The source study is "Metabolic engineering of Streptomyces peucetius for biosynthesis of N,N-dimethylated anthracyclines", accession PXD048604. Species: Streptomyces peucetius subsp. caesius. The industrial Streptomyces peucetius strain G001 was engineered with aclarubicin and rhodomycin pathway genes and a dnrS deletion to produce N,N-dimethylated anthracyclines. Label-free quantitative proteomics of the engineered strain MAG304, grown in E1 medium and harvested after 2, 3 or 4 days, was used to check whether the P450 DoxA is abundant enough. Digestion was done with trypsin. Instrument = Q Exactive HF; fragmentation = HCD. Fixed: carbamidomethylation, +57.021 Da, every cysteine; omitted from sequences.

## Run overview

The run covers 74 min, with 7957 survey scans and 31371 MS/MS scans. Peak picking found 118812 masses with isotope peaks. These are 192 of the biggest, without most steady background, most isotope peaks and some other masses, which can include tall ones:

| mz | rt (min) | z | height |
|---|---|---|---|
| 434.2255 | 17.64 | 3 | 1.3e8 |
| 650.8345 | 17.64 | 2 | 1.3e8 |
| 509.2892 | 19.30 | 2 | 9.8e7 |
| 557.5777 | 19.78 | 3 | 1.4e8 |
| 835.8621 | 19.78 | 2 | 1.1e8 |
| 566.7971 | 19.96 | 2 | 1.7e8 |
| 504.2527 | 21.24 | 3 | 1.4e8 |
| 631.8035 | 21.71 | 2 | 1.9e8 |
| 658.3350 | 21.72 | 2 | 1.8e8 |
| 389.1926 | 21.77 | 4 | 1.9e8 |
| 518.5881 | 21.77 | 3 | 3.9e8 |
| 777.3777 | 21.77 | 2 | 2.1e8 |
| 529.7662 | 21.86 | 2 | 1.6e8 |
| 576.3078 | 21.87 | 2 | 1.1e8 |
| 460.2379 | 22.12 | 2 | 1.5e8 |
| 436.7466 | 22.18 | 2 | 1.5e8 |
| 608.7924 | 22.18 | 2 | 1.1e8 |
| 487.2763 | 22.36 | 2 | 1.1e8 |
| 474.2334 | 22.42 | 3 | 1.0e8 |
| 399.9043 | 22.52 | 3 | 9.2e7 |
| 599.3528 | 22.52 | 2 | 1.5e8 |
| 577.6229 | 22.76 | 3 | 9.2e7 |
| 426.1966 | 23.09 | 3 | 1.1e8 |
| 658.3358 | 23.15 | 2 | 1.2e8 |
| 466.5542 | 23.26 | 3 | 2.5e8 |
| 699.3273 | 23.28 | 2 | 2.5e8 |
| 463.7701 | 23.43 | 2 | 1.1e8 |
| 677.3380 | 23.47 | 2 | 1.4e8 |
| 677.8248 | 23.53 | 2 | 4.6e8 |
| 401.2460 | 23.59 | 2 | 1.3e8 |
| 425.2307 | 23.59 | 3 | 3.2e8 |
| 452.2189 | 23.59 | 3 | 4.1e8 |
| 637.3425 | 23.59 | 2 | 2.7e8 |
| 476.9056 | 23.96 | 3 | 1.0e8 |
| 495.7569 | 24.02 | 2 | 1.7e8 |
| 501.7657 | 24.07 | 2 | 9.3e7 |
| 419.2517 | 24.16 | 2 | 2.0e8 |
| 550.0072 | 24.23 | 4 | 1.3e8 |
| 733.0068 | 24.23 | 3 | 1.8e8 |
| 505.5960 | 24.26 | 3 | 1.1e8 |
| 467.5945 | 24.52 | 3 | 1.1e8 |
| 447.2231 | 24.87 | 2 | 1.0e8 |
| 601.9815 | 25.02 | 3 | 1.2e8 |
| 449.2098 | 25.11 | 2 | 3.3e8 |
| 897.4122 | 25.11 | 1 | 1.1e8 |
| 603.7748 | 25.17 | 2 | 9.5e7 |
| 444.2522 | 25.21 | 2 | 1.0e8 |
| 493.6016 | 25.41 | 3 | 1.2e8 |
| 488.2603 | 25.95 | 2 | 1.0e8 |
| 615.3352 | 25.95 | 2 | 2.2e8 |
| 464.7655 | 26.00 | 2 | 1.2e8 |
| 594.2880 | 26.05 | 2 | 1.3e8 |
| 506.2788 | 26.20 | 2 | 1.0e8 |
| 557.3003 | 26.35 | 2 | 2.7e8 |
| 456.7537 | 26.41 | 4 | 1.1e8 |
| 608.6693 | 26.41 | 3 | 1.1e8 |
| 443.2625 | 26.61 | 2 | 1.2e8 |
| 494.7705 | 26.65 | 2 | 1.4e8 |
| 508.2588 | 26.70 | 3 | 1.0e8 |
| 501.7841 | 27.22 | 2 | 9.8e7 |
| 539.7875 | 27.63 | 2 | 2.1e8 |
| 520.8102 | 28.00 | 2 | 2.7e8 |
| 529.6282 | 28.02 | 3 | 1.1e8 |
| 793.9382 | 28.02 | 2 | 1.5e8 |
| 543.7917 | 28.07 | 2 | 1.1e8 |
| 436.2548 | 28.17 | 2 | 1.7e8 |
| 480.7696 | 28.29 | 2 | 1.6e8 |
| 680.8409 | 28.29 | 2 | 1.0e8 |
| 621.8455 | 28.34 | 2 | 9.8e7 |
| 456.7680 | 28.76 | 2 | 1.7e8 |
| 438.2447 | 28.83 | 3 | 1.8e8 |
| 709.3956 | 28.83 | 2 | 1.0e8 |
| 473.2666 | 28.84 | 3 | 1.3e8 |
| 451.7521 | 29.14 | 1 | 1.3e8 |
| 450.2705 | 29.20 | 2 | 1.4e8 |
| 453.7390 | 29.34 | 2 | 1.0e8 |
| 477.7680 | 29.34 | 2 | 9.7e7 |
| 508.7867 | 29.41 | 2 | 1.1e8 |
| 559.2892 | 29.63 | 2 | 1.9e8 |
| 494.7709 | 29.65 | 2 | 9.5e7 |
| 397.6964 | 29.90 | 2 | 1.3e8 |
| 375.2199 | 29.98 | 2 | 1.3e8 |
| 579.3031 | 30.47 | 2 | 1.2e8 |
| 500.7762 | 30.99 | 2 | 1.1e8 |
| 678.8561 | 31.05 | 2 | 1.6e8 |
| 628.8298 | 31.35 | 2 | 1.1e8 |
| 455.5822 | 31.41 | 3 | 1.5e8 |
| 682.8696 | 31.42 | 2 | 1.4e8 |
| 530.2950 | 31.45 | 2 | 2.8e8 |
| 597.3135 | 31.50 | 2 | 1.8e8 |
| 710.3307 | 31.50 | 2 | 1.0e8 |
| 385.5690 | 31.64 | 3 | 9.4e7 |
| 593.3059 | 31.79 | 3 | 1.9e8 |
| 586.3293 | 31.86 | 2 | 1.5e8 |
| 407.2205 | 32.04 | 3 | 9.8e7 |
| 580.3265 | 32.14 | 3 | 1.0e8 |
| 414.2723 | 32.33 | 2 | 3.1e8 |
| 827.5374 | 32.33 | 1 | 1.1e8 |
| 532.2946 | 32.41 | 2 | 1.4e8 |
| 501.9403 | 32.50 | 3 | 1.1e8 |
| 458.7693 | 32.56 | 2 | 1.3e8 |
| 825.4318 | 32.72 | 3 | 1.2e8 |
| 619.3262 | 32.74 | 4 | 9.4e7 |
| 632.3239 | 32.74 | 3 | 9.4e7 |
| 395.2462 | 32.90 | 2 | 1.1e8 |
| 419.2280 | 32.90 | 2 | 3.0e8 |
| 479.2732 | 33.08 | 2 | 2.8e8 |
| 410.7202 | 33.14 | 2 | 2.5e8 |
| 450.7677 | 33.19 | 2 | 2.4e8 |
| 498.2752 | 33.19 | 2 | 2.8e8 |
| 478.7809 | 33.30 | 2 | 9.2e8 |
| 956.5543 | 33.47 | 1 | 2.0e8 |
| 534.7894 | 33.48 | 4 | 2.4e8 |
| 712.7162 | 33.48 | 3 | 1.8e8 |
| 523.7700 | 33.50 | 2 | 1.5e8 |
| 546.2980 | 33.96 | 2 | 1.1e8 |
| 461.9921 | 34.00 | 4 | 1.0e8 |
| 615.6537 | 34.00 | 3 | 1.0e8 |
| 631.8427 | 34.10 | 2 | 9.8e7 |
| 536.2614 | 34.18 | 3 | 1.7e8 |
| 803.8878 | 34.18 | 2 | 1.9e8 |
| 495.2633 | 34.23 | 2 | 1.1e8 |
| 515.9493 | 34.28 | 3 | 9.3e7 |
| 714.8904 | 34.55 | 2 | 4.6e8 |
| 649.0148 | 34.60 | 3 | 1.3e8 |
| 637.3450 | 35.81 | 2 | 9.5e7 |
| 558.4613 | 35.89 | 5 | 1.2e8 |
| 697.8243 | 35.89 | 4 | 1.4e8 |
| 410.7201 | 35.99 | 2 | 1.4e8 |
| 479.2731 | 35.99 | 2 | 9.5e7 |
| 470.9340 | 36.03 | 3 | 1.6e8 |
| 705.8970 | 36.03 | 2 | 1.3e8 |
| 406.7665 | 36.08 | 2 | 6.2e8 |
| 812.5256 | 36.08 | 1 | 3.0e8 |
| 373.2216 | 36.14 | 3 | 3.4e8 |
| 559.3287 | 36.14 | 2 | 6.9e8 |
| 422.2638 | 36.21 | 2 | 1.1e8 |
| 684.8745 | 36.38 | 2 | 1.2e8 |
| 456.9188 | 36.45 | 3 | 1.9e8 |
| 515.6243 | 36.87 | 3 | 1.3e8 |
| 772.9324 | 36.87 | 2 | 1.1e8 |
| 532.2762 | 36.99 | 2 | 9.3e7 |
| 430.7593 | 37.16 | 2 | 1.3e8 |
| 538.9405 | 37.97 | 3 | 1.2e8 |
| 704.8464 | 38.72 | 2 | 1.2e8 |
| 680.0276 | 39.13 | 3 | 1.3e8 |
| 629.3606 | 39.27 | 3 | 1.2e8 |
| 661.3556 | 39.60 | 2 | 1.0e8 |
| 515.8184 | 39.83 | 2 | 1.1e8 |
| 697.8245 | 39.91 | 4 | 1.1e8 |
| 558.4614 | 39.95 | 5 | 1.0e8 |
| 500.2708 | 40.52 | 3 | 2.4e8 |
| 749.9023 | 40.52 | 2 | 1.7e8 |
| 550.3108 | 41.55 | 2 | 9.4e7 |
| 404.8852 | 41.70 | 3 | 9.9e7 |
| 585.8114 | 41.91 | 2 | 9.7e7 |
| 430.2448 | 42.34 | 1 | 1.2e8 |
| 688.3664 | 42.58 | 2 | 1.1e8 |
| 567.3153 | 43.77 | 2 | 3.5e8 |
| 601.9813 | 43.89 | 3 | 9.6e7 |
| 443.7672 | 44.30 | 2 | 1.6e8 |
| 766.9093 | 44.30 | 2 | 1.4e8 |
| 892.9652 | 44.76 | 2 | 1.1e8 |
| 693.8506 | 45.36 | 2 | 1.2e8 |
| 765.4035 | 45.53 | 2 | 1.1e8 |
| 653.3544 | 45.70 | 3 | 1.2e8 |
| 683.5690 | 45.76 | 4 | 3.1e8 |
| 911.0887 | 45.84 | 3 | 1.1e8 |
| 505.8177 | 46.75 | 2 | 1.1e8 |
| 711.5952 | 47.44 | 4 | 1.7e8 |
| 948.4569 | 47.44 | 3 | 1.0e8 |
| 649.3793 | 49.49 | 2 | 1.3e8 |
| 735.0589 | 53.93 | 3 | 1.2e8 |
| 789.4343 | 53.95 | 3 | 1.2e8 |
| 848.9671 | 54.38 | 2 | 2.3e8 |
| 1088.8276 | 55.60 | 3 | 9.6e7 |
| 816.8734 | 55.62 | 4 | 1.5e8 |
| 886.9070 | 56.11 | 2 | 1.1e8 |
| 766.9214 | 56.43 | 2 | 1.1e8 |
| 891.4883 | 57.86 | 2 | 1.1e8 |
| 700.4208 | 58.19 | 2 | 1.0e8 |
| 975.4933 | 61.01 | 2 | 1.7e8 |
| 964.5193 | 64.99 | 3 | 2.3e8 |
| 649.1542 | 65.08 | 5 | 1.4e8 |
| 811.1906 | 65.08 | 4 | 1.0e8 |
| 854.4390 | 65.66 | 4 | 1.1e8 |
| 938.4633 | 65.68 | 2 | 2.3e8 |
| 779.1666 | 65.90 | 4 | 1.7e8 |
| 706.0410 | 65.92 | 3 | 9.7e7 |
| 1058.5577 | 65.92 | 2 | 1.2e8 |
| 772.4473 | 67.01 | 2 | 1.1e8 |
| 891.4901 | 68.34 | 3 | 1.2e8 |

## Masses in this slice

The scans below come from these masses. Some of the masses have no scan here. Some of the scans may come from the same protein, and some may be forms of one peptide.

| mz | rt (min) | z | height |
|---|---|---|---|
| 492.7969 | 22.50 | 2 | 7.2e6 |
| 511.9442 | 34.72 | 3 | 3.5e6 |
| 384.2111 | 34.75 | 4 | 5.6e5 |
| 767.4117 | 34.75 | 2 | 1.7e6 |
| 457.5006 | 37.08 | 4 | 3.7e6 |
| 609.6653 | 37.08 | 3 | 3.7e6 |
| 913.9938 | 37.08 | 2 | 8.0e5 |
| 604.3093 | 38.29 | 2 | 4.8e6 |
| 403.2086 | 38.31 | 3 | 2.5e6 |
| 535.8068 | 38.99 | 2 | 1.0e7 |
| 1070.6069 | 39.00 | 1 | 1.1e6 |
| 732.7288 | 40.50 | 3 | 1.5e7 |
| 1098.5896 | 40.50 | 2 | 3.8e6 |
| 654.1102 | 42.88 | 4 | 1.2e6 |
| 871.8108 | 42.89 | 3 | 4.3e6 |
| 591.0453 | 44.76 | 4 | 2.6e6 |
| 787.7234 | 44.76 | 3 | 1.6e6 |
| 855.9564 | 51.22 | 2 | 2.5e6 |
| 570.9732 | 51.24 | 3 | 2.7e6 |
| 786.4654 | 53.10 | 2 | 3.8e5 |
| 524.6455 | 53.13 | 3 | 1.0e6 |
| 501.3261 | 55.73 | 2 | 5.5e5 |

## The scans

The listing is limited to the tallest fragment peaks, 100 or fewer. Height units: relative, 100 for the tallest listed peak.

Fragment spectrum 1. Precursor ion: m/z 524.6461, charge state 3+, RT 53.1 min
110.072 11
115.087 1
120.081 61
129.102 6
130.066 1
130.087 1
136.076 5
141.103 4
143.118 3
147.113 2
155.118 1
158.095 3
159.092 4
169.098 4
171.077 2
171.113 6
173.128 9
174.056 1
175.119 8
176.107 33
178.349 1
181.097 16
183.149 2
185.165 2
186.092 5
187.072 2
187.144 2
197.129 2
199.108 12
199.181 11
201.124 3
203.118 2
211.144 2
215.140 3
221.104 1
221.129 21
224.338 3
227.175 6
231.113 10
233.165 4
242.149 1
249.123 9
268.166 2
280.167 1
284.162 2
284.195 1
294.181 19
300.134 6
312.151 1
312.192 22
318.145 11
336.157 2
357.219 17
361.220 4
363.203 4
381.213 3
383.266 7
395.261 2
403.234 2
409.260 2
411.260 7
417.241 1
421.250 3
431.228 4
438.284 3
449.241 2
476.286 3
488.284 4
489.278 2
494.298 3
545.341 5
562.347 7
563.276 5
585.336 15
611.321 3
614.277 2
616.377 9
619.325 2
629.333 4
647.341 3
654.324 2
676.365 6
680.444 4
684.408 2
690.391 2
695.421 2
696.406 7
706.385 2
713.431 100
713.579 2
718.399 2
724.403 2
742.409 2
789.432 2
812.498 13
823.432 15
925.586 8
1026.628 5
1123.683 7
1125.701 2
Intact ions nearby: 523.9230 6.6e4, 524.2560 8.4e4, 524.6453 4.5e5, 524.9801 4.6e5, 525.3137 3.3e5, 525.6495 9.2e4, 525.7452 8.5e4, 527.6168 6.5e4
Marked peaks:
* 147.113 = y1
* 545.341 = y4
* 616.377 = y5
* 713.431 = y6
* 357.219 = y6²⁺
* 812.498 = y7
* 925.586 = y8
* 1026.628 = y9
* 1123.683 = y10
* 562.347 = y10²⁺
* 249.123 = b2
* 336.157 = b3
* 449.241 = b4
* 647.341 = b6
* 129.102 = y1-H2O
* 130.087 = y1-NH3
* 695.421 = y6-H2O
* 696.406 = y6-NH3
* 231.113 = b2-H2O
* 318.145 = b3-H2O
* 431.228 = b4-H2O
* 629.333 = b6-H2O
* 742.409 = b7-H2O
* 221.129 = a2
* 141.103 = internal-PA-CO
* 169.098 = internal-PA
* 171.113 = internal-PT-CO
* 173.128 = internal-SL-CO
* 181.097 = internal-PT-H2O
* 183.149 = internal-LP-CO
* 187.144 = internal-TL-CO
* 197.129 = internal-VP
* 199.108 = internal-PT
* 201.124 = internal-SL
* 211.144 = internal-LP
* 215.140 = internal-TL
* 268.166 = internal-VPA
* 294.181 = internal-LPT-H2O
* 312.192 = internal-LPT
* 411.260 = internal-PTLV
* 438.284 = internal-PALR
* 120.081 = Imm-F
Likeliest peptide: FTSLPTLVPALREK
Match confidence: very strong, 99%
Another precursor seems to contribute: LLFLSDSVR, charge 2, m/z 525.30; its peaks: y1 175.119, b2 227.175, y3 361.220, y5 563.276, y6 676.365, y7 823.432

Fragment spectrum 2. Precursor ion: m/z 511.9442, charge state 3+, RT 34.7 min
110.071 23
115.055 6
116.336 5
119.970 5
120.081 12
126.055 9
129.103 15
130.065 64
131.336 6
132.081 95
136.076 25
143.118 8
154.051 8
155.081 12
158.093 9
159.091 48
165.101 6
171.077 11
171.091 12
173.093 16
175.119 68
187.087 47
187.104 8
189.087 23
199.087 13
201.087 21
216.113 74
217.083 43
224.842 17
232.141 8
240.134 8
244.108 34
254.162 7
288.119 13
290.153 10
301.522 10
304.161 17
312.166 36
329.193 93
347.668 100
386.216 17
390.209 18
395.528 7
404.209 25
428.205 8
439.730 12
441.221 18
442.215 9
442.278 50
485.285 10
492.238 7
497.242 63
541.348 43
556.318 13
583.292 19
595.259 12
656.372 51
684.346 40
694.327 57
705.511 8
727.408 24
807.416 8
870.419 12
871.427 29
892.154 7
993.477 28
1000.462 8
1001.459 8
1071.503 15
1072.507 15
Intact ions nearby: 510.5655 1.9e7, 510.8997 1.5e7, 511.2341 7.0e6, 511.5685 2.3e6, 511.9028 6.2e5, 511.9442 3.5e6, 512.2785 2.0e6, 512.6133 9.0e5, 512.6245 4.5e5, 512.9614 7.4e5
Marked peaks:
* 175.119 = y1
* 232.141 = y2
* 329.193 = y3
* 165.101 = y3²⁺
* 442.278 = y4
* 541.348 = y5
* 656.372 = y6
* 727.408 = y7
* 290.153 = b5²⁺
* 694.327 = b6
* 347.668 = b6²⁺
* 807.416 = b7
* 404.209 = b7²⁺
* 439.730 = b8²⁺
* 993.477 = b9
* 497.242 = b9²⁺
* 158.093 = y1-NH3
* 312.166 = y3-NH3
* 143.118 = a2
* 155.081 = internal-PG
* 110.071 = Imm-H
Likeliest peptide: VARHDDLADVIPGR
Match confidence: very strong, 99%
Protein: Lrp/AsnC ligand binding domain-containing protein (OGH68_09390, A0ABY6I7F6)
Another precursor seems to contribute: GWSEAEWTAAHER, charge 3, m/z 510.57; its peaks: b2 244.108, y2 304.161, y3 441.221, y5 583.292, y6 684.346, y7 870.419

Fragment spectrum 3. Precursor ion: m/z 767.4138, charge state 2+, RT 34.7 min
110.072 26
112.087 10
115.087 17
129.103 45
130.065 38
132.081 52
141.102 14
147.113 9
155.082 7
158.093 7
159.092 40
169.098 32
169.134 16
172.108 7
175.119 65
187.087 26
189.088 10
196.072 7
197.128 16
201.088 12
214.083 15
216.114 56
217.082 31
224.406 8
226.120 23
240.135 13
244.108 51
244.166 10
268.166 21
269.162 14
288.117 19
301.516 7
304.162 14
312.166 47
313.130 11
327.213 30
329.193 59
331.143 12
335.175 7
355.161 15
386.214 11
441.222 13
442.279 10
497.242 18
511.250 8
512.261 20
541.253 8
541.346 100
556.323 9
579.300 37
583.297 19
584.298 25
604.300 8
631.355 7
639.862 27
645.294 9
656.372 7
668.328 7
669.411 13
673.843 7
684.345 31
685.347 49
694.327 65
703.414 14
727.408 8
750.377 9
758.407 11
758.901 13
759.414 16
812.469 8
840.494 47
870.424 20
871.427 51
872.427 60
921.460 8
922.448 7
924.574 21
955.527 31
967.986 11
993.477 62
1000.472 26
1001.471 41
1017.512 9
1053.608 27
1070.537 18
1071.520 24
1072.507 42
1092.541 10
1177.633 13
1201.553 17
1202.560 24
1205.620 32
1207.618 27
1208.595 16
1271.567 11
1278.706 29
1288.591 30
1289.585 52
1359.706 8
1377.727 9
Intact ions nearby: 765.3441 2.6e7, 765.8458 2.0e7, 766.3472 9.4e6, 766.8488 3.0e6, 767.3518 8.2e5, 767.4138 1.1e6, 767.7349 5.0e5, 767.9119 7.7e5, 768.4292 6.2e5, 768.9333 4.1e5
The same neutral mass as scan 2, at another charge and at about the same time. The peaks in common include scan 2's b9, b9²⁺, y1, y3, y4, y5, y6 and y7.
Marked peaks:
* 175.119 = y1
* 329.193 = y3
* 442.279 = y4
* 541.346 = y5
* 656.372 = y6
* 727.408 = y7
* 840.494 = y8
* 955.527 = y9
* 1070.537 = y10
* 1207.618 = y11
* 604.300 = y11²⁺
* 327.213 = b3
* 579.300 = b5
* 694.327 = b6
* 993.477 = b9
* 497.242 = b9²⁺
* 1092.541 = b10
* 1205.620 = b11
* 1359.706 = b13
* 158.093 = y1-NH3
* 312.166 = y3-NH3
* 673.843 = y12-NH3²⁺
* 1177.633 = a11
* 758.407 = precursor-H2O²⁺
* 758.901 = precursor-NH3²⁺
* 268.166 = internal-IPG
* 110.072 = Imm-H
* 112.087 = Imm-R-NH3
Likeliest peptide: VARHDDLADVIPGR
Match confidence: very strong, 99%
Protein: Lrp/AsnC ligand binding domain-containing protein (OGH68_09390, A0ABY6I7F6)

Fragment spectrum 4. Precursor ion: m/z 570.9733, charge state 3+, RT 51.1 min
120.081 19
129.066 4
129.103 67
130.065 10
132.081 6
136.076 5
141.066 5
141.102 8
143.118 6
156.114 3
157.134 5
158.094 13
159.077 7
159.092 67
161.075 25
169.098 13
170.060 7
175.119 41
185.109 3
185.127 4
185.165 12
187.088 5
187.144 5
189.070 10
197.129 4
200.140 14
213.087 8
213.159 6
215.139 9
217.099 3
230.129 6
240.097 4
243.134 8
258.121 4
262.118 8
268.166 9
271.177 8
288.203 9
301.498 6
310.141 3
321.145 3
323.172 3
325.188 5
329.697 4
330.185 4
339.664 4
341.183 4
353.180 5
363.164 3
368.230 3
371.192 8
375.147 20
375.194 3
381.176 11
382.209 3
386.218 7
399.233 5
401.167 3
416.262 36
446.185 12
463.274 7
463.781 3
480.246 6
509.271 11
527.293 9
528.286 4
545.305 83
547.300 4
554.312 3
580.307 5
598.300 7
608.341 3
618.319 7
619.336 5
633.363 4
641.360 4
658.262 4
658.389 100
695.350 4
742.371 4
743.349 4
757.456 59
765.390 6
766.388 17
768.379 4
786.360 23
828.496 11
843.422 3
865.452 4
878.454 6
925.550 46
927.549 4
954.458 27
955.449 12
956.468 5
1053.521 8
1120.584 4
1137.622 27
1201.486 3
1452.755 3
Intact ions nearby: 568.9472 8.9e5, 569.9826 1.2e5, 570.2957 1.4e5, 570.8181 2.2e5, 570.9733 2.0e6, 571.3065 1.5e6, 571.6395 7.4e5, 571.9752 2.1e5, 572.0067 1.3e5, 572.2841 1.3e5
Marked peaks:
* 175.119 = y1
* 288.203 = y2
* 416.262 = y3
* 545.305 = y4
* 658.389 = y5
* 329.697 = y5²⁺
* 757.456 = y6
* 828.496 = y7
* 925.550 = y8
* 463.274 = y8²⁺
* 1137.622 = y10
* 633.363 = y11²⁺
* 189.070 = b2
* 375.147 = b3
* 446.185 = b4
* 786.360 = b7
* 954.458 = b9
* 1053.521 = b10
* 158.094 = y1-NH3
* 271.177 = y2-NH3
* 399.233 = y3-NH3
* 527.293 = y4-H2O
* 528.286 = y4-NH3
* 641.360 = y5-NH3
* 1120.584 = y10-NH3
* 161.075 = a2
* 141.102 = internal-PA-CO
* 169.098 = internal-PA
* 185.165 = internal-VL-CO
* 200.140 = internal-AK
* 213.087 = internal-PD
* 213.159 = internal-VL
* 215.139 = internal-LE-CO
* 243.134 = internal-LE
* 268.166 = internal-PAV
* 310.141 = internal-PDP
* 341.183 = internal-KPD
* 353.180 = internal-LEQ-H2O
* 371.192 = internal-LEQ
* 381.176 = internal-PDPA
* 386.218 = internal-WAK
* 480.246 = internal-PDPAV
* 159.092 = Imm-W
Likeliest peptide: GMWAKPDPAVLEQLR
Match confidence: very strong, 99%

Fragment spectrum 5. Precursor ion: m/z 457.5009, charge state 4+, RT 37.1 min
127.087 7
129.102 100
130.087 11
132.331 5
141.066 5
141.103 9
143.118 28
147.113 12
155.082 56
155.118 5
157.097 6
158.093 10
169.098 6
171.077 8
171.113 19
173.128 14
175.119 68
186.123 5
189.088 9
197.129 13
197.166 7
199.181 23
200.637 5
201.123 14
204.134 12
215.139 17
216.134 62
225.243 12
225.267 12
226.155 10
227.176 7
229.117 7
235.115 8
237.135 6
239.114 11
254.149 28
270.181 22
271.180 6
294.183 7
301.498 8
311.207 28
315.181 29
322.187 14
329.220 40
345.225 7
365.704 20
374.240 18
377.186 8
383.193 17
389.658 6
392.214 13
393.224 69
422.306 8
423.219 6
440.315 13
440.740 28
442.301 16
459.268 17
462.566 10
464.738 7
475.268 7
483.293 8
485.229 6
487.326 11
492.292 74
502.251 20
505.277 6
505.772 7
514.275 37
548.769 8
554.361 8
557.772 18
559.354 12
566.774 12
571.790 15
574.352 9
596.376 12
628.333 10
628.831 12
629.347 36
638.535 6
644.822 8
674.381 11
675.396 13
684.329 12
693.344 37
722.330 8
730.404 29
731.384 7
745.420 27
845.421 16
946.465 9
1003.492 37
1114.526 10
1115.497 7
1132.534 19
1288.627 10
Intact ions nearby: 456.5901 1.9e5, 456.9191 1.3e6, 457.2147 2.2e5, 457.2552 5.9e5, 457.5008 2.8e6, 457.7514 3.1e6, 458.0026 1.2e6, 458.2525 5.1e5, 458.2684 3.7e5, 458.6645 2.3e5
Marked peaks:
* 175.119 = y1
* 322.187 = y2
* 393.224 = y3
* 492.292 = y4
* 629.347 = y5
* 315.181 = y5²⁺
* 730.404 = y6
* 365.704 = y6²⁺
* 845.421 = y7
* 423.219 = y7²⁺
* 946.465 = y8
* 1003.492 = y9
* 502.251 = y9²⁺
* 1132.534 = y10
* 566.774 = y10²⁺
* 1288.627 = y12
* 644.822 = y12²⁺
* 693.344 = y13²⁺
* 462.566 = y13³⁺
* 201.123 = b2
* 329.220 = b3
* 442.301 = b4
* 270.181 = b5²⁺
* 596.376 = b6
* 158.093 = y1-NH3
* 475.268 = y4-NH3
* 464.738 = y8-H2O²⁺
* 1114.526 = y10-H2O
* 1115.497 = y10-NH3
* 557.772 = y10-H2O²⁺
* 684.329 = y13-H2O²⁺
* 311.207 = b3-H2O
* 173.128 = a2
* 127.087 = internal-PG-CO
* 129.102 = internal-GV-CO
* 143.118 = internal-VA-CO
* 155.082 = internal-PG
* 157.097 = internal-GV
* 171.113 = internal-VA
* 216.134 = internal-SK
* 229.117 = internal-VE
* 237.135 = internal-HV
* 239.114 = internal-TH
* 254.149 = internal-PGV
* 383.193 = internal-PGVE
Likeliest peptide: ISKIPGVEGTDTHVAFR
Match confidence: very strong, 99%
Protein: Lrp/AsnC ligand binding domain-containing protein (OGH68_09390, A0ABY6I7F6)

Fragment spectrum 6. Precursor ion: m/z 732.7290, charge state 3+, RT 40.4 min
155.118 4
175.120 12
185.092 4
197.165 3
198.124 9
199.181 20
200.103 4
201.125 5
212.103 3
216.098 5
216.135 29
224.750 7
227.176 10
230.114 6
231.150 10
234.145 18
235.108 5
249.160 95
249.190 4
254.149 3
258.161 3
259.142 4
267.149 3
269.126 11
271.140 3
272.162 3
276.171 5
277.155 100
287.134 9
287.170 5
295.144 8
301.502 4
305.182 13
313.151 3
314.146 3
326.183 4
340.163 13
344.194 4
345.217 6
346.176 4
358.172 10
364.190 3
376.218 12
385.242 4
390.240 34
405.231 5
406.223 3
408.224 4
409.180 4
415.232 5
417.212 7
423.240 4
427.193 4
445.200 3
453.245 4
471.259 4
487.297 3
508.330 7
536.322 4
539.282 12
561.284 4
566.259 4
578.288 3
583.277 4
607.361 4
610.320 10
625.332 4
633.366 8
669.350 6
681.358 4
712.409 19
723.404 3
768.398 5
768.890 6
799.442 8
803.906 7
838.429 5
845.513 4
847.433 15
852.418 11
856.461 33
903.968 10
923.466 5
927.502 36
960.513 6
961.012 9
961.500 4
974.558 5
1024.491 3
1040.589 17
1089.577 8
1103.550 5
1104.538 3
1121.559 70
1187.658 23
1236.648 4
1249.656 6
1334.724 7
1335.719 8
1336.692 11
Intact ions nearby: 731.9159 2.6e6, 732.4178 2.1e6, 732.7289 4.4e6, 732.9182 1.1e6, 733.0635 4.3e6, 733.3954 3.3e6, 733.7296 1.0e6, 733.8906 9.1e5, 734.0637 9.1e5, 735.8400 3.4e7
Marked peaks:
* 234.145 = y2
* 305.182 = y3
* 376.218 = y4
* 539.282 = y5
* 610.320 = y6
* 681.358 = y7
* 852.418 = y9
* 923.466 = y10
* 1121.559 = y12
* 561.284 = y12²⁺
* 1249.656 = y13
* 625.332 = y13²⁺
* 1336.692 = y14
* 768.398 = y17²⁺
* 803.906 = y18²⁺
* 847.433 = y19²⁺
* 903.968 = y20²⁺
* 960.513 = y21²⁺
* 277.155 = b2
* 390.240 = b3
* 216.135 = y2-H2O
* 287.170 = y3-H2O
* 1103.550 = y12-H2O
* 1104.538 = y12-NH3
* 838.429 = y19-H2O²⁺
* 259.142 = b2-H2O
* 249.160 = a2
* 199.181 = internal-LL-CO
* 200.103 = internal-AAG
* 201.125 = internal-IS
* 212.103 = internal-SAA-H2O
* 216.098 = internal-GAS
* 227.176 = internal-LL
* 230.114 = internal-SAA
* 235.108 = internal-AY
* 254.149 = internal-ISA-H2O
* 271.140 = internal-AAGA
* 272.162 = internal-ISA
* 287.134 = internal-SAAG
* 314.146 = internal-AGNA
* 344.194 = internal-GASK
* 385.242 = internal-LISA
* 961.012 = y21²⁺ M+1
Likeliest peptide: YLLISAAGASKPTAGNAAYAASK
Match confidence: very strong, 99%

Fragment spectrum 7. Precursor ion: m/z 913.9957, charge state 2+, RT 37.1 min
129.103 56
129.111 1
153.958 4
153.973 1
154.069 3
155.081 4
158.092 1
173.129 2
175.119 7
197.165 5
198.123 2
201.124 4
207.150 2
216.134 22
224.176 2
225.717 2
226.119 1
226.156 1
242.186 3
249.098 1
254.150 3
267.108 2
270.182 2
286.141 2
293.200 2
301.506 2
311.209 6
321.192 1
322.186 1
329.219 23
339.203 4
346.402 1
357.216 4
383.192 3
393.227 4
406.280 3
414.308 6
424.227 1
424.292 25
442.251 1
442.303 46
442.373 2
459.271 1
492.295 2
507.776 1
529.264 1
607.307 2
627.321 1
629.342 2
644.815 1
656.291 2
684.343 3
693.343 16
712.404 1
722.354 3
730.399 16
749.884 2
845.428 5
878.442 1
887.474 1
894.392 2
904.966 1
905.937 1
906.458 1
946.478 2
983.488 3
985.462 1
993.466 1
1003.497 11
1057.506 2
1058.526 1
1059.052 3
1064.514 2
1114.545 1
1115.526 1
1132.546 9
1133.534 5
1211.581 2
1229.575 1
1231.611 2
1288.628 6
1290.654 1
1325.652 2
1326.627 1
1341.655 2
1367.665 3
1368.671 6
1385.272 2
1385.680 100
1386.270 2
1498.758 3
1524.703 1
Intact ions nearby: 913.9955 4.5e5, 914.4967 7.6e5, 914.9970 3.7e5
Same neutral mass as scan 5, in a different charge state and at about the same time. Recurring here: scan 5's y6, y7, y8, y9, y10, y12, y12²⁺ and y13²⁺.
Marked peaks:
* 175.119 = y1
* 322.186 = y2
* 393.227 = y3
* 492.295 = y4
* 629.342 = y5
* 730.399 = y6
* 845.428 = y7
* 946.478 = y8
* 1003.497 = y9
* 1132.546 = y10
* 1231.611 = y11
* 1288.628 = y12
* 644.815 = y12²⁺
* 1385.680 = y13
* 693.343 = y13²⁺
* 1498.758 = y14
* 749.884 = y14²⁺
* 201.124 = b2
* 329.219 = b3
* 442.303 = b4
* 158.092 = y1-NH3
* 1114.545 = y10-H2O
* 1115.526 = y10-NH3
* 607.307 = y11-H2O²⁺
* 1367.665 = y13-H2O
* 1368.671 = y13-NH3
* 684.343 = y13-H2O²⁺
* 311.209 = b3-H2O
* 424.292 = b4-H2O
* 173.129 = a2
* 414.308 = a4
* 155.081 = internal-PG
* 198.123 = internal-SK-H2O
* 216.134 = internal-SK
* 242.186 = internal-KI
* 254.150 = internal-PGV
* 286.141 = internal-GVE
* 383.192 = internal-PGVE
Likeliest peptide: ISKIPGVEGTDTHVAFR
Match confidence: very strong, 99%
Protein: Lrp/AsnC ligand binding domain-containing protein (OGH68_09390, A0ABY6I7F6)

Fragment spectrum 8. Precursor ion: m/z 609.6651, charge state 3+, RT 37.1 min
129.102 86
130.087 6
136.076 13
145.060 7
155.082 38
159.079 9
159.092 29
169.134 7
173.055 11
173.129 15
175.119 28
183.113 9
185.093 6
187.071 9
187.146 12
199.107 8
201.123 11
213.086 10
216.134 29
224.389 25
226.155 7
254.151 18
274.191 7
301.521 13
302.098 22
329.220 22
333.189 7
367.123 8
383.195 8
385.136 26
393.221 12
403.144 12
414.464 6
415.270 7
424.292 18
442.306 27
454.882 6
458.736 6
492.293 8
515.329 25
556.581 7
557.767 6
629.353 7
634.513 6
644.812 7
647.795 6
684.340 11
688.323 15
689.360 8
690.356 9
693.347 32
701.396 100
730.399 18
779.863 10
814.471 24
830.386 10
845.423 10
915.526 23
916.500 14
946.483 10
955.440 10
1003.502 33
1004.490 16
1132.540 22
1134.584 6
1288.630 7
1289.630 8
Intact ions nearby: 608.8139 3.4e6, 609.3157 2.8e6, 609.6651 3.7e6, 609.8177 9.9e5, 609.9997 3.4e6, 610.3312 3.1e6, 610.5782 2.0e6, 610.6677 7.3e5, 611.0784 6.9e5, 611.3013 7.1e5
The same neutral mass as scan 5, at another charge and at about the same time. Recurring here: that scan's y6, y7, y8, y9, y10, y12, y12²⁺ and y13²⁺.
Marked peaks:
* 175.119 = y1
* 393.221 = y3
* 492.293 = y4
* 629.353 = y5
* 730.399 = y6
* 845.423 = y7
* 946.483 = y8
* 1003.502 = y9
* 1132.540 = y10
* 1288.630 = y12
* 644.812 = y12²⁺
* 693.347 = y13²⁺
* 201.123 = b2
* 329.220 = b3
* 442.306 = b4
* 557.767 = y10-H2O²⁺
* 684.340 = y13-H2O²⁺
* 183.113 = b2-H2O
* 424.292 = b4-H2O
* 173.129 = a2
* 254.151 = internal-PGV
* 383.195 = internal-PGVE
* 403.144 = internal-EGTD
* 1289.630 = y12 M+1
Likeliest peptide: ISKIPGVEGTDTHVAFR
Match confidence: very strong, 99%
Protein: Lrp/AsnC ligand binding domain-containing protein (OGH68_09390, A0ABY6I7F6)

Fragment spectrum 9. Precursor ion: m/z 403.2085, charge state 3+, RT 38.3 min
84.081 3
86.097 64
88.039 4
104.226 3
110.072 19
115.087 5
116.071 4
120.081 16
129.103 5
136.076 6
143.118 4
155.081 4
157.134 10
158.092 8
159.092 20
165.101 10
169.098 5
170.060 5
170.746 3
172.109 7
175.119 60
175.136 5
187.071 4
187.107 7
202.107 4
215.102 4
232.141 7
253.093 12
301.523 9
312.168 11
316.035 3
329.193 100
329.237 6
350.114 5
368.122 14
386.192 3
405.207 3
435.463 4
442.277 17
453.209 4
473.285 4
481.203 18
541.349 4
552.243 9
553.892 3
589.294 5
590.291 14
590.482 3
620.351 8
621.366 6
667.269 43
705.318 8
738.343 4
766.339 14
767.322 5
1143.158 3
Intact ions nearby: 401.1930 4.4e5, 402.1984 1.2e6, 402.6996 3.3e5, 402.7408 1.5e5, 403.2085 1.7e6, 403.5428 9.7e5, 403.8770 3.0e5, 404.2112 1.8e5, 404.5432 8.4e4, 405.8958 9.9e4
Against scan 2, this peptide measures about 326.21 Da lighter. The peaks in common include scan 2's y1, y2, y3, y3²⁺, y4 and y5. Shifted by that mass: that scan's b6 to 368.122 (b3 here), b7 to 481.203 (b4 here), b9 to 667.269 (b6 here).
Marked peaks:
* 175.119 = y1
* 232.141 = y2
* 329.193 = y3
* 165.101 = y3²⁺
* 442.277 = y4
* 541.349 = y5
* 253.093 = b2
* 368.122 = b3
* 481.203 = b4
* 552.243 = b5
* 667.269 = b6
* 766.339 = b7
* 158.092 = y1-NH3
* 312.168 = y3-NH3
* 350.114 = b3-H2O
* 453.209 = a4
* 738.343 = a7
* 155.081 = internal-PG
* 187.071 = internal-AD
* 187.107 = internal-DV-CO
* 215.102 = internal-DV
* 86.097 = Imm-L/I
* 88.039 = Imm-D
* 110.072 = Imm-H
Likeliest peptide: HDDLADVIPGR
Match confidence: very strong, 99%
Protein: Lrp/AsnC ligand binding domain-containing protein (OGH68_09390, A0ABY6I7F6)

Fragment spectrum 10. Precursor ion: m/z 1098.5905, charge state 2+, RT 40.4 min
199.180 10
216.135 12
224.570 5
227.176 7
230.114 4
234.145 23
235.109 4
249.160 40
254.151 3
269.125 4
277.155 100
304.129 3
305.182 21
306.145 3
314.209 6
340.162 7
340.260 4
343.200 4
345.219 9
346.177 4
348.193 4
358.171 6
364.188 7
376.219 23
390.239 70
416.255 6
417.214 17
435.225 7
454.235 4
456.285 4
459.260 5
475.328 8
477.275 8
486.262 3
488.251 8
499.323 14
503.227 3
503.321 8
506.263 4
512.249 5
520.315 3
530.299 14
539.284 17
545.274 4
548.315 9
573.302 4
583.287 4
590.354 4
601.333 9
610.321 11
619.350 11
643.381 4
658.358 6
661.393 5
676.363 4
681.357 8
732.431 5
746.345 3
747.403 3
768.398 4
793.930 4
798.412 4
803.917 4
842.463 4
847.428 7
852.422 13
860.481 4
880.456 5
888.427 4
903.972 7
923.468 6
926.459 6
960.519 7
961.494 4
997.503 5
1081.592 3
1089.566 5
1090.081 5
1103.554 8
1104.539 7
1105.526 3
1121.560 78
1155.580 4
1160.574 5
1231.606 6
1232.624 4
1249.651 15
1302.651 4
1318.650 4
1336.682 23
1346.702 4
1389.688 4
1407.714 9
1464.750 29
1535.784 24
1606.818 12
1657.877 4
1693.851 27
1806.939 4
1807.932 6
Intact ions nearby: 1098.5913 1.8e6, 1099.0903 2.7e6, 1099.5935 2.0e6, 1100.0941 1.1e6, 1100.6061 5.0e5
The same neutral mass as scan 6, in a different charge state and at about the same time. Shared peaks include that scan's y12, y13, y14, y17²⁺, y18²⁺, y19²⁺, y20²⁺ and y21²⁺.
Marked peaks:
* 234.145 = y2
* 305.182 = y3
* 376.219 = y4
* 539.284 = y5
* 610.321 = y6
* 681.357 = y7
* 852.422 = y9
* 1121.560 = y12
* 1249.651 = y13
* 1336.682 = y14
* 1407.714 = y15
* 1464.750 = y16
* 1535.784 = y17
* 768.398 = y17²⁺
* 1606.818 = y18
* 803.917 = y18²⁺
* 1693.851 = y19
* 847.428 = y19²⁺
* 1806.939 = y20
* 903.972 = y20²⁺
* 960.519 = y21²⁺
* 277.155 = b2
* 390.239 = b3
* 503.321 = b4
* 590.354 = b5
* 661.393 = b6
* 732.431 = b7
* 860.481 = b9
* 793.930 = b17²⁺
* 216.135 = y2-H2O
* 1103.554 = y12-H2O
* 1104.539 = y12-NH3
* 1232.624 = y13-NH3
* 643.381 = b6-H2O
* 249.160 = a2
* 475.328 = a4
* 1090.081 = precursor-NH3²⁺
* 199.180 = internal-LL-CO
* 227.176 = internal-LL
* 230.114 = internal-SAA
* 235.109 = internal-AY
* 306.145 = internal-AAY
* 314.209 = internal-LIS
* 340.260 = internal-LLI
* 343.200 = internal-ISAA
* 512.249 = internal-PTAGNA
* 1807.932 = y20 M+1
Likeliest peptide: YLLISAAGASKPTAGNAAYAASK
Match confidence: very strong, 99%

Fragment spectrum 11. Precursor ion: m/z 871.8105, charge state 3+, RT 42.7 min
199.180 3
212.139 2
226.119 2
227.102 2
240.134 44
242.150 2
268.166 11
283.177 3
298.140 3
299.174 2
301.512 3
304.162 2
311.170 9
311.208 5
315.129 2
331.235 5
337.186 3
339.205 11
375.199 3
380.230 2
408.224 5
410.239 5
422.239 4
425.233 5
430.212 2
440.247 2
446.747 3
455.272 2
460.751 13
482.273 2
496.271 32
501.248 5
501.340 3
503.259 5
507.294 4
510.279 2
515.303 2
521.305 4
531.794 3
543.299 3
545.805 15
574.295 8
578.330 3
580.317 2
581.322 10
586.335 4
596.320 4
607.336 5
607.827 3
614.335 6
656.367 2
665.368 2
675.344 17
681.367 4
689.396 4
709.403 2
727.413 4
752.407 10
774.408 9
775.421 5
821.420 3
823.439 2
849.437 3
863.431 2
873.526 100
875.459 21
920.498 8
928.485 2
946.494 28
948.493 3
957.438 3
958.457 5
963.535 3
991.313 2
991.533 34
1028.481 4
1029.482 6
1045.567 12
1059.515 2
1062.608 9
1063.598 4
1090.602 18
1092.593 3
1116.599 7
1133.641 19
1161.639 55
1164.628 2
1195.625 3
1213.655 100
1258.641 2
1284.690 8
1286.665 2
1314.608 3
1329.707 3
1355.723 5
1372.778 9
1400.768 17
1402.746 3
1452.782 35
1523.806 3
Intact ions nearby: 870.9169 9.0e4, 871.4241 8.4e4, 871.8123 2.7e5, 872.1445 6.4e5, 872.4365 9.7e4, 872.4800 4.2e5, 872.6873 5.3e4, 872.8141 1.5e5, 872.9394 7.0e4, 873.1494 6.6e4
Marked peaks:
* 304.162 = y2
* 375.199 = y3
* 503.259 = y4
* 574.295 = y5
* 675.344 = y6
* 774.408 = y7
* 875.459 = y8
* 946.494 = y9
* 1045.567 = y10
* 1116.599 = y11
* 1213.655 = y12
* 607.336 = y12²⁺
* 1284.690 = y13
* 1355.723 = y14
* 1452.782 = y15
* 1523.806 = y16
* 299.174 = b3
* 455.272 = b4
* 681.367 = b6
* 752.407 = b7
* 425.233 = b8²⁺
* 920.498 = b9
* 460.751 = b9²⁺
* 991.533 = b10
* 496.271 = b10²⁺
* 1090.602 = b11
* 545.805 = b11²⁺
* 1161.639 = b12
* 581.322 = b12²⁺
* 665.368 = b14²⁺
* 1400.768 = b15
* 928.485 = y9-H2O
* 656.367 = b14-H2O²⁺
* 963.535 = a10
* 1062.608 = a11
* 1133.641 = a12
* 1372.778 = a15
* 227.102 = internal-PE
* 240.134 = internal-APA
* 242.150 = internal-AAV
* 268.166 = internal-VAP
* 298.140 = internal-PEA
* 311.170 = internal-APAA
* 337.186 = internal-PAAP
* 339.205 = internal-PAAV
* 408.224 = internal-PAAPA
* 410.239 = internal-PAAVA
* 507.294 = internal-PAAVAP
Likeliest peptide: AVQRPEAPAAVAPAAPAVATVTAQAER
Match confidence: very strong, 99%

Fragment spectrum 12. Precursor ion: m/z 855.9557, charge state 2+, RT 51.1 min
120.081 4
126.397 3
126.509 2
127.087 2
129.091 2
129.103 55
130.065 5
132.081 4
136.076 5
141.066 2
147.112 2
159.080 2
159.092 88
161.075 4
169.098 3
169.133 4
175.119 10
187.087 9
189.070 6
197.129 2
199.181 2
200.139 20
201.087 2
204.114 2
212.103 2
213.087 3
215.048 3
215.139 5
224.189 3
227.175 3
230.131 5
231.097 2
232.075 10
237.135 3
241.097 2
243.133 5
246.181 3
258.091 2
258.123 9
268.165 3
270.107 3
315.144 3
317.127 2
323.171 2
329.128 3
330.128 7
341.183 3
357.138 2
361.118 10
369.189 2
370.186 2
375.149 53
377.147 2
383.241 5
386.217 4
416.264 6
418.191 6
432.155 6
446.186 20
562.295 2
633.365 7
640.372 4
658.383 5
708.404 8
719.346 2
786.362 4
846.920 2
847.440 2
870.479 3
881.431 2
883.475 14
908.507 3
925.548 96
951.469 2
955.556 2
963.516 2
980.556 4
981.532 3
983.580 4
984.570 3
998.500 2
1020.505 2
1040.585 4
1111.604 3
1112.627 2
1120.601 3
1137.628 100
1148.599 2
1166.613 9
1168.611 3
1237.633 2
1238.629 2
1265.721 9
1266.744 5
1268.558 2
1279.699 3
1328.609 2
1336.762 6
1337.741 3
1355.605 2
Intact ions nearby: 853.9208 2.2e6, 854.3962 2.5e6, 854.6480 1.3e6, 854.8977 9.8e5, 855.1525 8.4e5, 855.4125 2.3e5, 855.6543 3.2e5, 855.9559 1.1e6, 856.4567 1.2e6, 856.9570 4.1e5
Same neutral mass as scan 4, in a different charge state and at about the same time. The peaks in common include scan 4's b4, b7, y1, y3, y5, y8, y10 and y11²⁺.
Marked peaks:
* 175.119 = y1
* 416.264 = y3
* 658.383 = y5
* 925.548 = y8
* 1137.628 = y10
* 1265.721 = y11
* 633.365 = y11²⁺
* 1336.762 = y12
* 189.070 = b2
* 375.149 = b3
* 446.186 = b4
* 786.362 = b7
* 1166.613 = b11
* 640.372 = y5-H2O
* 1120.601 = y10-NH3
* 357.138 = b3-H2O
* 1148.599 = b11-H2O
* 161.075 = a2
* 418.191 = a4
* 847.440 = precursor-NH3²⁺
* 169.098 = internal-PA
* 200.139 = internal-AK
* 213.087 = internal-PD
* 215.139 = internal-LE-CO
* 230.131 = internal-WA-CO
* 243.133 = internal-LE
* 258.123 = internal-WA
* 268.165 = internal-PAV
* 341.183 = internal-KPD
* 386.217 = internal-WAK
* 159.092 = Imm-W
Likeliest peptide: GMWAKPDPAVLEQLR
Match confidence: very strong, 99%

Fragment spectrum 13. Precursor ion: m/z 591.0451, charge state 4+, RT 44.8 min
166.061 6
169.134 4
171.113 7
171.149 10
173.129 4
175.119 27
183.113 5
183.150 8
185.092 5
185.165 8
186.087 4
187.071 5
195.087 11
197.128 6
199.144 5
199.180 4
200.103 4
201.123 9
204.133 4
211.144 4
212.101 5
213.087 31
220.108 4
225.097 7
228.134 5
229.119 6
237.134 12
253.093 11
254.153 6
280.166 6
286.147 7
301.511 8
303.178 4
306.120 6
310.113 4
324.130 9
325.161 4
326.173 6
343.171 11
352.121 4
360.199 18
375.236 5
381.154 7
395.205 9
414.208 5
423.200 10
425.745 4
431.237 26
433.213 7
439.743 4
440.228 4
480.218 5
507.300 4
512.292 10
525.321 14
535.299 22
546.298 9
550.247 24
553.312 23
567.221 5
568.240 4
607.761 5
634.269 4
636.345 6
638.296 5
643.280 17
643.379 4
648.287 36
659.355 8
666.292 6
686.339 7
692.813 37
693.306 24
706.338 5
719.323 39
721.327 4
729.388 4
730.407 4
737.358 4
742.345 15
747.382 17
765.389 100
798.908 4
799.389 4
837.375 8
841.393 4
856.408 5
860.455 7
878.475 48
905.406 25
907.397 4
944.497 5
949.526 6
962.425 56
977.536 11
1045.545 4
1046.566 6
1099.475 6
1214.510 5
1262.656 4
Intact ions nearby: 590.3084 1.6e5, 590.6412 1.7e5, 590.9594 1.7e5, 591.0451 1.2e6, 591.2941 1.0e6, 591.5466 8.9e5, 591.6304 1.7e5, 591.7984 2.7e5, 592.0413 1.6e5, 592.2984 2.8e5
Marked peaks:
* 175.119 = y1
* 303.178 = y2
* 360.199 = y3
* 431.237 = y4
* 648.287 = y6
* 719.323 = y7
* 905.406 = y8
* 962.425 = y9
* 1099.475 = y10
* 550.247 = y10²⁺
* 1214.510 = y11
* 607.761 = y11²⁺
* 643.280 = y12²⁺
* 692.813 = y13²⁺
* 742.345 = y14²⁺
* 856.408 = y16²⁺
* 187.071 = b2
* 343.171 = b3
* 440.228 = b4
* 553.312 = b5
* 765.389 = b7
* 878.475 = b8
* 439.743 = b8²⁺
* 977.536 = b9
* 286.147 = y2-NH3
* 414.208 = y4-NH3
* 634.269 = y12-H2O²⁺
* 325.161 = b3-H2O
* 423.200 = b4-NH3
* 212.101 = b4-NH3²⁺
* 535.299 = b5-H2O
* 747.382 = b7-H2O
* 860.455 = b8-H2O
* 171.113 = internal-VA
* 171.149 = internal-VV-CO
* 183.150 = internal-PL-CO
* 185.092 = internal-PD-CO
* 186.087 = internal-GQ
* 195.087 = internal-HG
* 199.144 = internal-VV
* 201.123 = internal-DL-CO
* 211.144 = internal-PL
* 213.087 = internal-PD
* 225.097 = internal-DH-CO
* 229.119 = internal-DL
* 253.093 = internal-DH
* 310.113 = internal-DHG
* 324.130 = internal-ADH
* 326.173 = internal-LPD
* 381.154 = internal-ADHG
Likeliest peptide: EGRPLPDLVVADHGWAGCAGQR
Match confidence: very strong, 99%

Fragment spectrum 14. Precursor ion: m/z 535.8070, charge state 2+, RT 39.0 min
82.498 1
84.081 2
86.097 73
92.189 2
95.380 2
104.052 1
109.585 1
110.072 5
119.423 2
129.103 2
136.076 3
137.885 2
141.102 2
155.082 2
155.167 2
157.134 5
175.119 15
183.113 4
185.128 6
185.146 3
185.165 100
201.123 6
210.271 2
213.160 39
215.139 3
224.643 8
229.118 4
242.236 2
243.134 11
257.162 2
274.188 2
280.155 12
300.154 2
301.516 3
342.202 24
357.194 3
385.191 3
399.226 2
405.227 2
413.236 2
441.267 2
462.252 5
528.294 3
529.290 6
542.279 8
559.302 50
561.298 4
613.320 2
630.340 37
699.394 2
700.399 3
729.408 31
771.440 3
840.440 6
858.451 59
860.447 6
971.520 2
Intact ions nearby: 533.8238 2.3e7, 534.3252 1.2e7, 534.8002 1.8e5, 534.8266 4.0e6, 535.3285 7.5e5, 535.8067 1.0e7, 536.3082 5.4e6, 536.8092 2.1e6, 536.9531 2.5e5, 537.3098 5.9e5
Marked peaks:
* 175.119 = y1
* 274.188 = y2
* 405.227 = y3
* 462.252 = y4
* 559.302 = y5
* 280.155 = y5²⁺
* 630.340 = y6
* 729.408 = y7
* 858.451 = y8
* 213.160 = b2
* 342.202 = b3
* 441.267 = b4
* 257.162 = y2-NH3
* 542.279 = y5-NH3
* 840.440 = y8-H2O
* 185.165 = a2
* 155.082 = internal-PG
* 201.123 = internal-EV-CO
* 215.139 = internal-IE-CO
* 229.118 = internal-EV
* 243.134 = internal-IE
* 300.154 = internal-EVA
* 385.191 = internal-PGMV
* 86.097 = Imm-L/I
* 104.052 = Imm-M
Likeliest peptide: VIEVAPGMVR
Match confidence: very strong, 99%

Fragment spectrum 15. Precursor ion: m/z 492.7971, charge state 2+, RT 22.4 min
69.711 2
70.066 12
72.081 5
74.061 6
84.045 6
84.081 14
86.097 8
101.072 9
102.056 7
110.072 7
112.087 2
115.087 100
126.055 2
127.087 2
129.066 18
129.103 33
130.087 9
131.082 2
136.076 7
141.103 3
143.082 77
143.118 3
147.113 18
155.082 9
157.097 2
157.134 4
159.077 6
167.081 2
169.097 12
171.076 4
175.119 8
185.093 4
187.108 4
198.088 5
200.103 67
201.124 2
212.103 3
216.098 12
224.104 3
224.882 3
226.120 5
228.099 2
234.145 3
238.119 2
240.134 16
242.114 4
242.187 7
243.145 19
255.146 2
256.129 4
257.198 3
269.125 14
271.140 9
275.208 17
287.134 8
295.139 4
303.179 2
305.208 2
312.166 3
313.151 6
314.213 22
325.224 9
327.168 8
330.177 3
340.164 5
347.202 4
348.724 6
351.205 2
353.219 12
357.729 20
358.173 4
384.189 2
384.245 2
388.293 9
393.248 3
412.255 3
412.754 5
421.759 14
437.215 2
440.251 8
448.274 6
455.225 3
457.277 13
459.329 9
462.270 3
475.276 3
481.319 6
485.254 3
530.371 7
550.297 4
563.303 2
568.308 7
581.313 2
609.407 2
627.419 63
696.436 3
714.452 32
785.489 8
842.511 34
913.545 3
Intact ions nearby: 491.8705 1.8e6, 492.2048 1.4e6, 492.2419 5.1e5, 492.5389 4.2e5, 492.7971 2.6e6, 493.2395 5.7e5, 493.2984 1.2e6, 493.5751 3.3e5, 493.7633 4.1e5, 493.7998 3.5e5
Marked peaks:
* 147.113 = y1
* 275.208 = y2
* 842.511 = y8
* 421.759 = y8²⁺
* 913.545 = y9
* 457.277 = y9²⁺
* 143.082 = b2
* 240.134 = b3
* 129.103 = y1-H2O
* 130.087 = y1-NH3
* 257.198 = y2-H2O
* 412.754 = y8-H2O²⁺
* 448.274 = y9-H2O²⁺
* 351.205 = b4-NH3
* 115.087 = a2
* 243.145 = internal-GGK
* 568.308 = internal-PKEVGG
* 70.066 = Imm-P
* 72.081 = Imm-V
* 84.045 = Imm-E-H2O
* 84.081 = Imm-K-NH3
* 102.056 = Imm-E
Likeliest peptide: AAPKEVGGKK
Match confidence: very weak, 35%

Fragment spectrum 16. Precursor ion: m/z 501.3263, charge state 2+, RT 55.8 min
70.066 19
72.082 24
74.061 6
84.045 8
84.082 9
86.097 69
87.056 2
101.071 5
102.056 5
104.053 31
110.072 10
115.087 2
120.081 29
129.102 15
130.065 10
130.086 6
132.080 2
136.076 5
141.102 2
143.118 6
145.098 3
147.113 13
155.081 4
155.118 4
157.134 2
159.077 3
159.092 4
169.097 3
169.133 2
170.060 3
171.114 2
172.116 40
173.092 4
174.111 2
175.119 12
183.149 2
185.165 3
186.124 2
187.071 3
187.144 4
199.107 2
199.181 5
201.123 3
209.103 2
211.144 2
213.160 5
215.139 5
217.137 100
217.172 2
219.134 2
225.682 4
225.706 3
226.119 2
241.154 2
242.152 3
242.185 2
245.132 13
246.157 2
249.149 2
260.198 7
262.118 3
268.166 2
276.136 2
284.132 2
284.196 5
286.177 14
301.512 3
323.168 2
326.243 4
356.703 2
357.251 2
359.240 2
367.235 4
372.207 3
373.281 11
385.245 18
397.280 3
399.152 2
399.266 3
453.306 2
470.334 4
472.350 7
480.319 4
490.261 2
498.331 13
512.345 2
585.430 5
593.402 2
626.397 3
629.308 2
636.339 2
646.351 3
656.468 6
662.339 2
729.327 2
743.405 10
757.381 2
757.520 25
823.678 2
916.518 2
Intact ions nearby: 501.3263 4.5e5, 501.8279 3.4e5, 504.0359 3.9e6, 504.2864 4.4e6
Marked peaks:
* 147.113 = y1
* 260.198 = y2
* 373.281 = y3
* 472.350 = y4
* 585.430 = y5
* 656.468 = y6
* 757.520 = y7
* 245.132 = b2
* 129.102 = y1-H2O
* 130.086 = y1-NH3
* 242.185 = y2-H2O
* 217.137 = a2
* 145.098 = internal-TA-CO
* 155.081 = internal-TA-H2O
* 173.092 = internal-TA
* 185.165 = internal-IV-CO
* 187.144 = internal-IT-CO
* 213.160 = internal-IV
* 215.139 = internal-IT
* 268.166 = internal-ITA-H2O
* 284.196 = internal-AIV
* 286.177 = internal-ITA
* 326.243 = internal-IVL
* 385.245 = internal-TAIV
* 397.280 = internal-AIVL
* 72.082 = Imm-V
* 74.061 = Imm-T
* 84.082 = Imm-K-NH3
* 86.097 = Imm-L/I
* 104.053 = Imm-M
Likeliest peptide: MITAIVLIK
Match confidence: very strong, 99%
Protein: Lrp/AsnC ligand binding domain-containing protein (OGH68_09390, A0ABY6I7F6)

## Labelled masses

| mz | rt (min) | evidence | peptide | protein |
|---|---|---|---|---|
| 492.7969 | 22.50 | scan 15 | AAPKEVGGKK (only a guess) | - |
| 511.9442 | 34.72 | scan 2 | VARHDDLADVIPGR | Lrp/AsnC ligand binding domain-containing protein (A0ABY6I7F6) |
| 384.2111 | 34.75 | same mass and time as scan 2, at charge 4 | VARHDDLADVIPGR | Lrp/AsnC ligand binding domain-containing protein (A0ABY6I7F6) |
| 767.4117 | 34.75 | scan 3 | VARHDDLADVIPGR | Lrp/AsnC ligand binding domain-containing protein (A0ABY6I7F6) |
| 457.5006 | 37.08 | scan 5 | ISKIPGVEGTDTHVAFR | Lrp/AsnC ligand binding domain-containing protein (A0ABY6I7F6) |
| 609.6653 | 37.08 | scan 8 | ISKIPGVEGTDTHVAFR | Lrp/AsnC ligand binding domain-containing protein (A0ABY6I7F6) |
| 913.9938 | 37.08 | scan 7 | ISKIPGVEGTDTHVAFR | Lrp/AsnC ligand binding domain-containing protein (A0ABY6I7F6) |
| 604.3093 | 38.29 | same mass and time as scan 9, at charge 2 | HDDLADVIPGR | Lrp/AsnC ligand binding domain-containing protein (A0ABY6I7F6) |
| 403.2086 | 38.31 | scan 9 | HDDLADVIPGR | Lrp/AsnC ligand binding domain-containing protein (A0ABY6I7F6) |
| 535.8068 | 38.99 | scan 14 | VIEVAPGMVR | - |
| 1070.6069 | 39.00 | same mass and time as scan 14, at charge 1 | VIEVAPGMVR | - |
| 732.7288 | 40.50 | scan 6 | YLLISAAGASKPTAGNAAYAASK | - |
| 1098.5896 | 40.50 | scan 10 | YLLISAAGASKPTAGNAAYAASK | - |
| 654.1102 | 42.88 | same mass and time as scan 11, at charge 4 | AVQRPEAPAAVAPAAPAVATVTAQAER | - |
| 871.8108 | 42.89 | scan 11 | AVQRPEAPAAVAPAAPAVATVTAQAER | - |
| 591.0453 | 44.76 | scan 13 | EGRPLPDLVVADHGWAGCAGQR | - |
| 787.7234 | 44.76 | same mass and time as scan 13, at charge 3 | EGRPLPDLVVADHGWAGCAGQR | - |
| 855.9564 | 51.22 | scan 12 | GMWAKPDPAVLEQLR | - |
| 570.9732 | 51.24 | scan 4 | GMWAKPDPAVLEQLR | - |
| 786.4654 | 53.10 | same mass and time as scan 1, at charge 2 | FTSLPTLVPALREK | - |
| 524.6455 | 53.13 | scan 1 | FTSLPTLVPALREK | - |
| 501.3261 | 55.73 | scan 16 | MITAIVLIK | Lrp/AsnC ligand binding domain-containing protein (A0ABY6I7F6) |

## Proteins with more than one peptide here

- Scans 2, 3, 5, 7, 8, 9 and 16: 4 peptides of Lrp/AsnC ligand binding domain-containing protein (OGH68_09390, A0ABY6I7F6). These scans cover residues 1-9 and 46-76 of its 93 residues.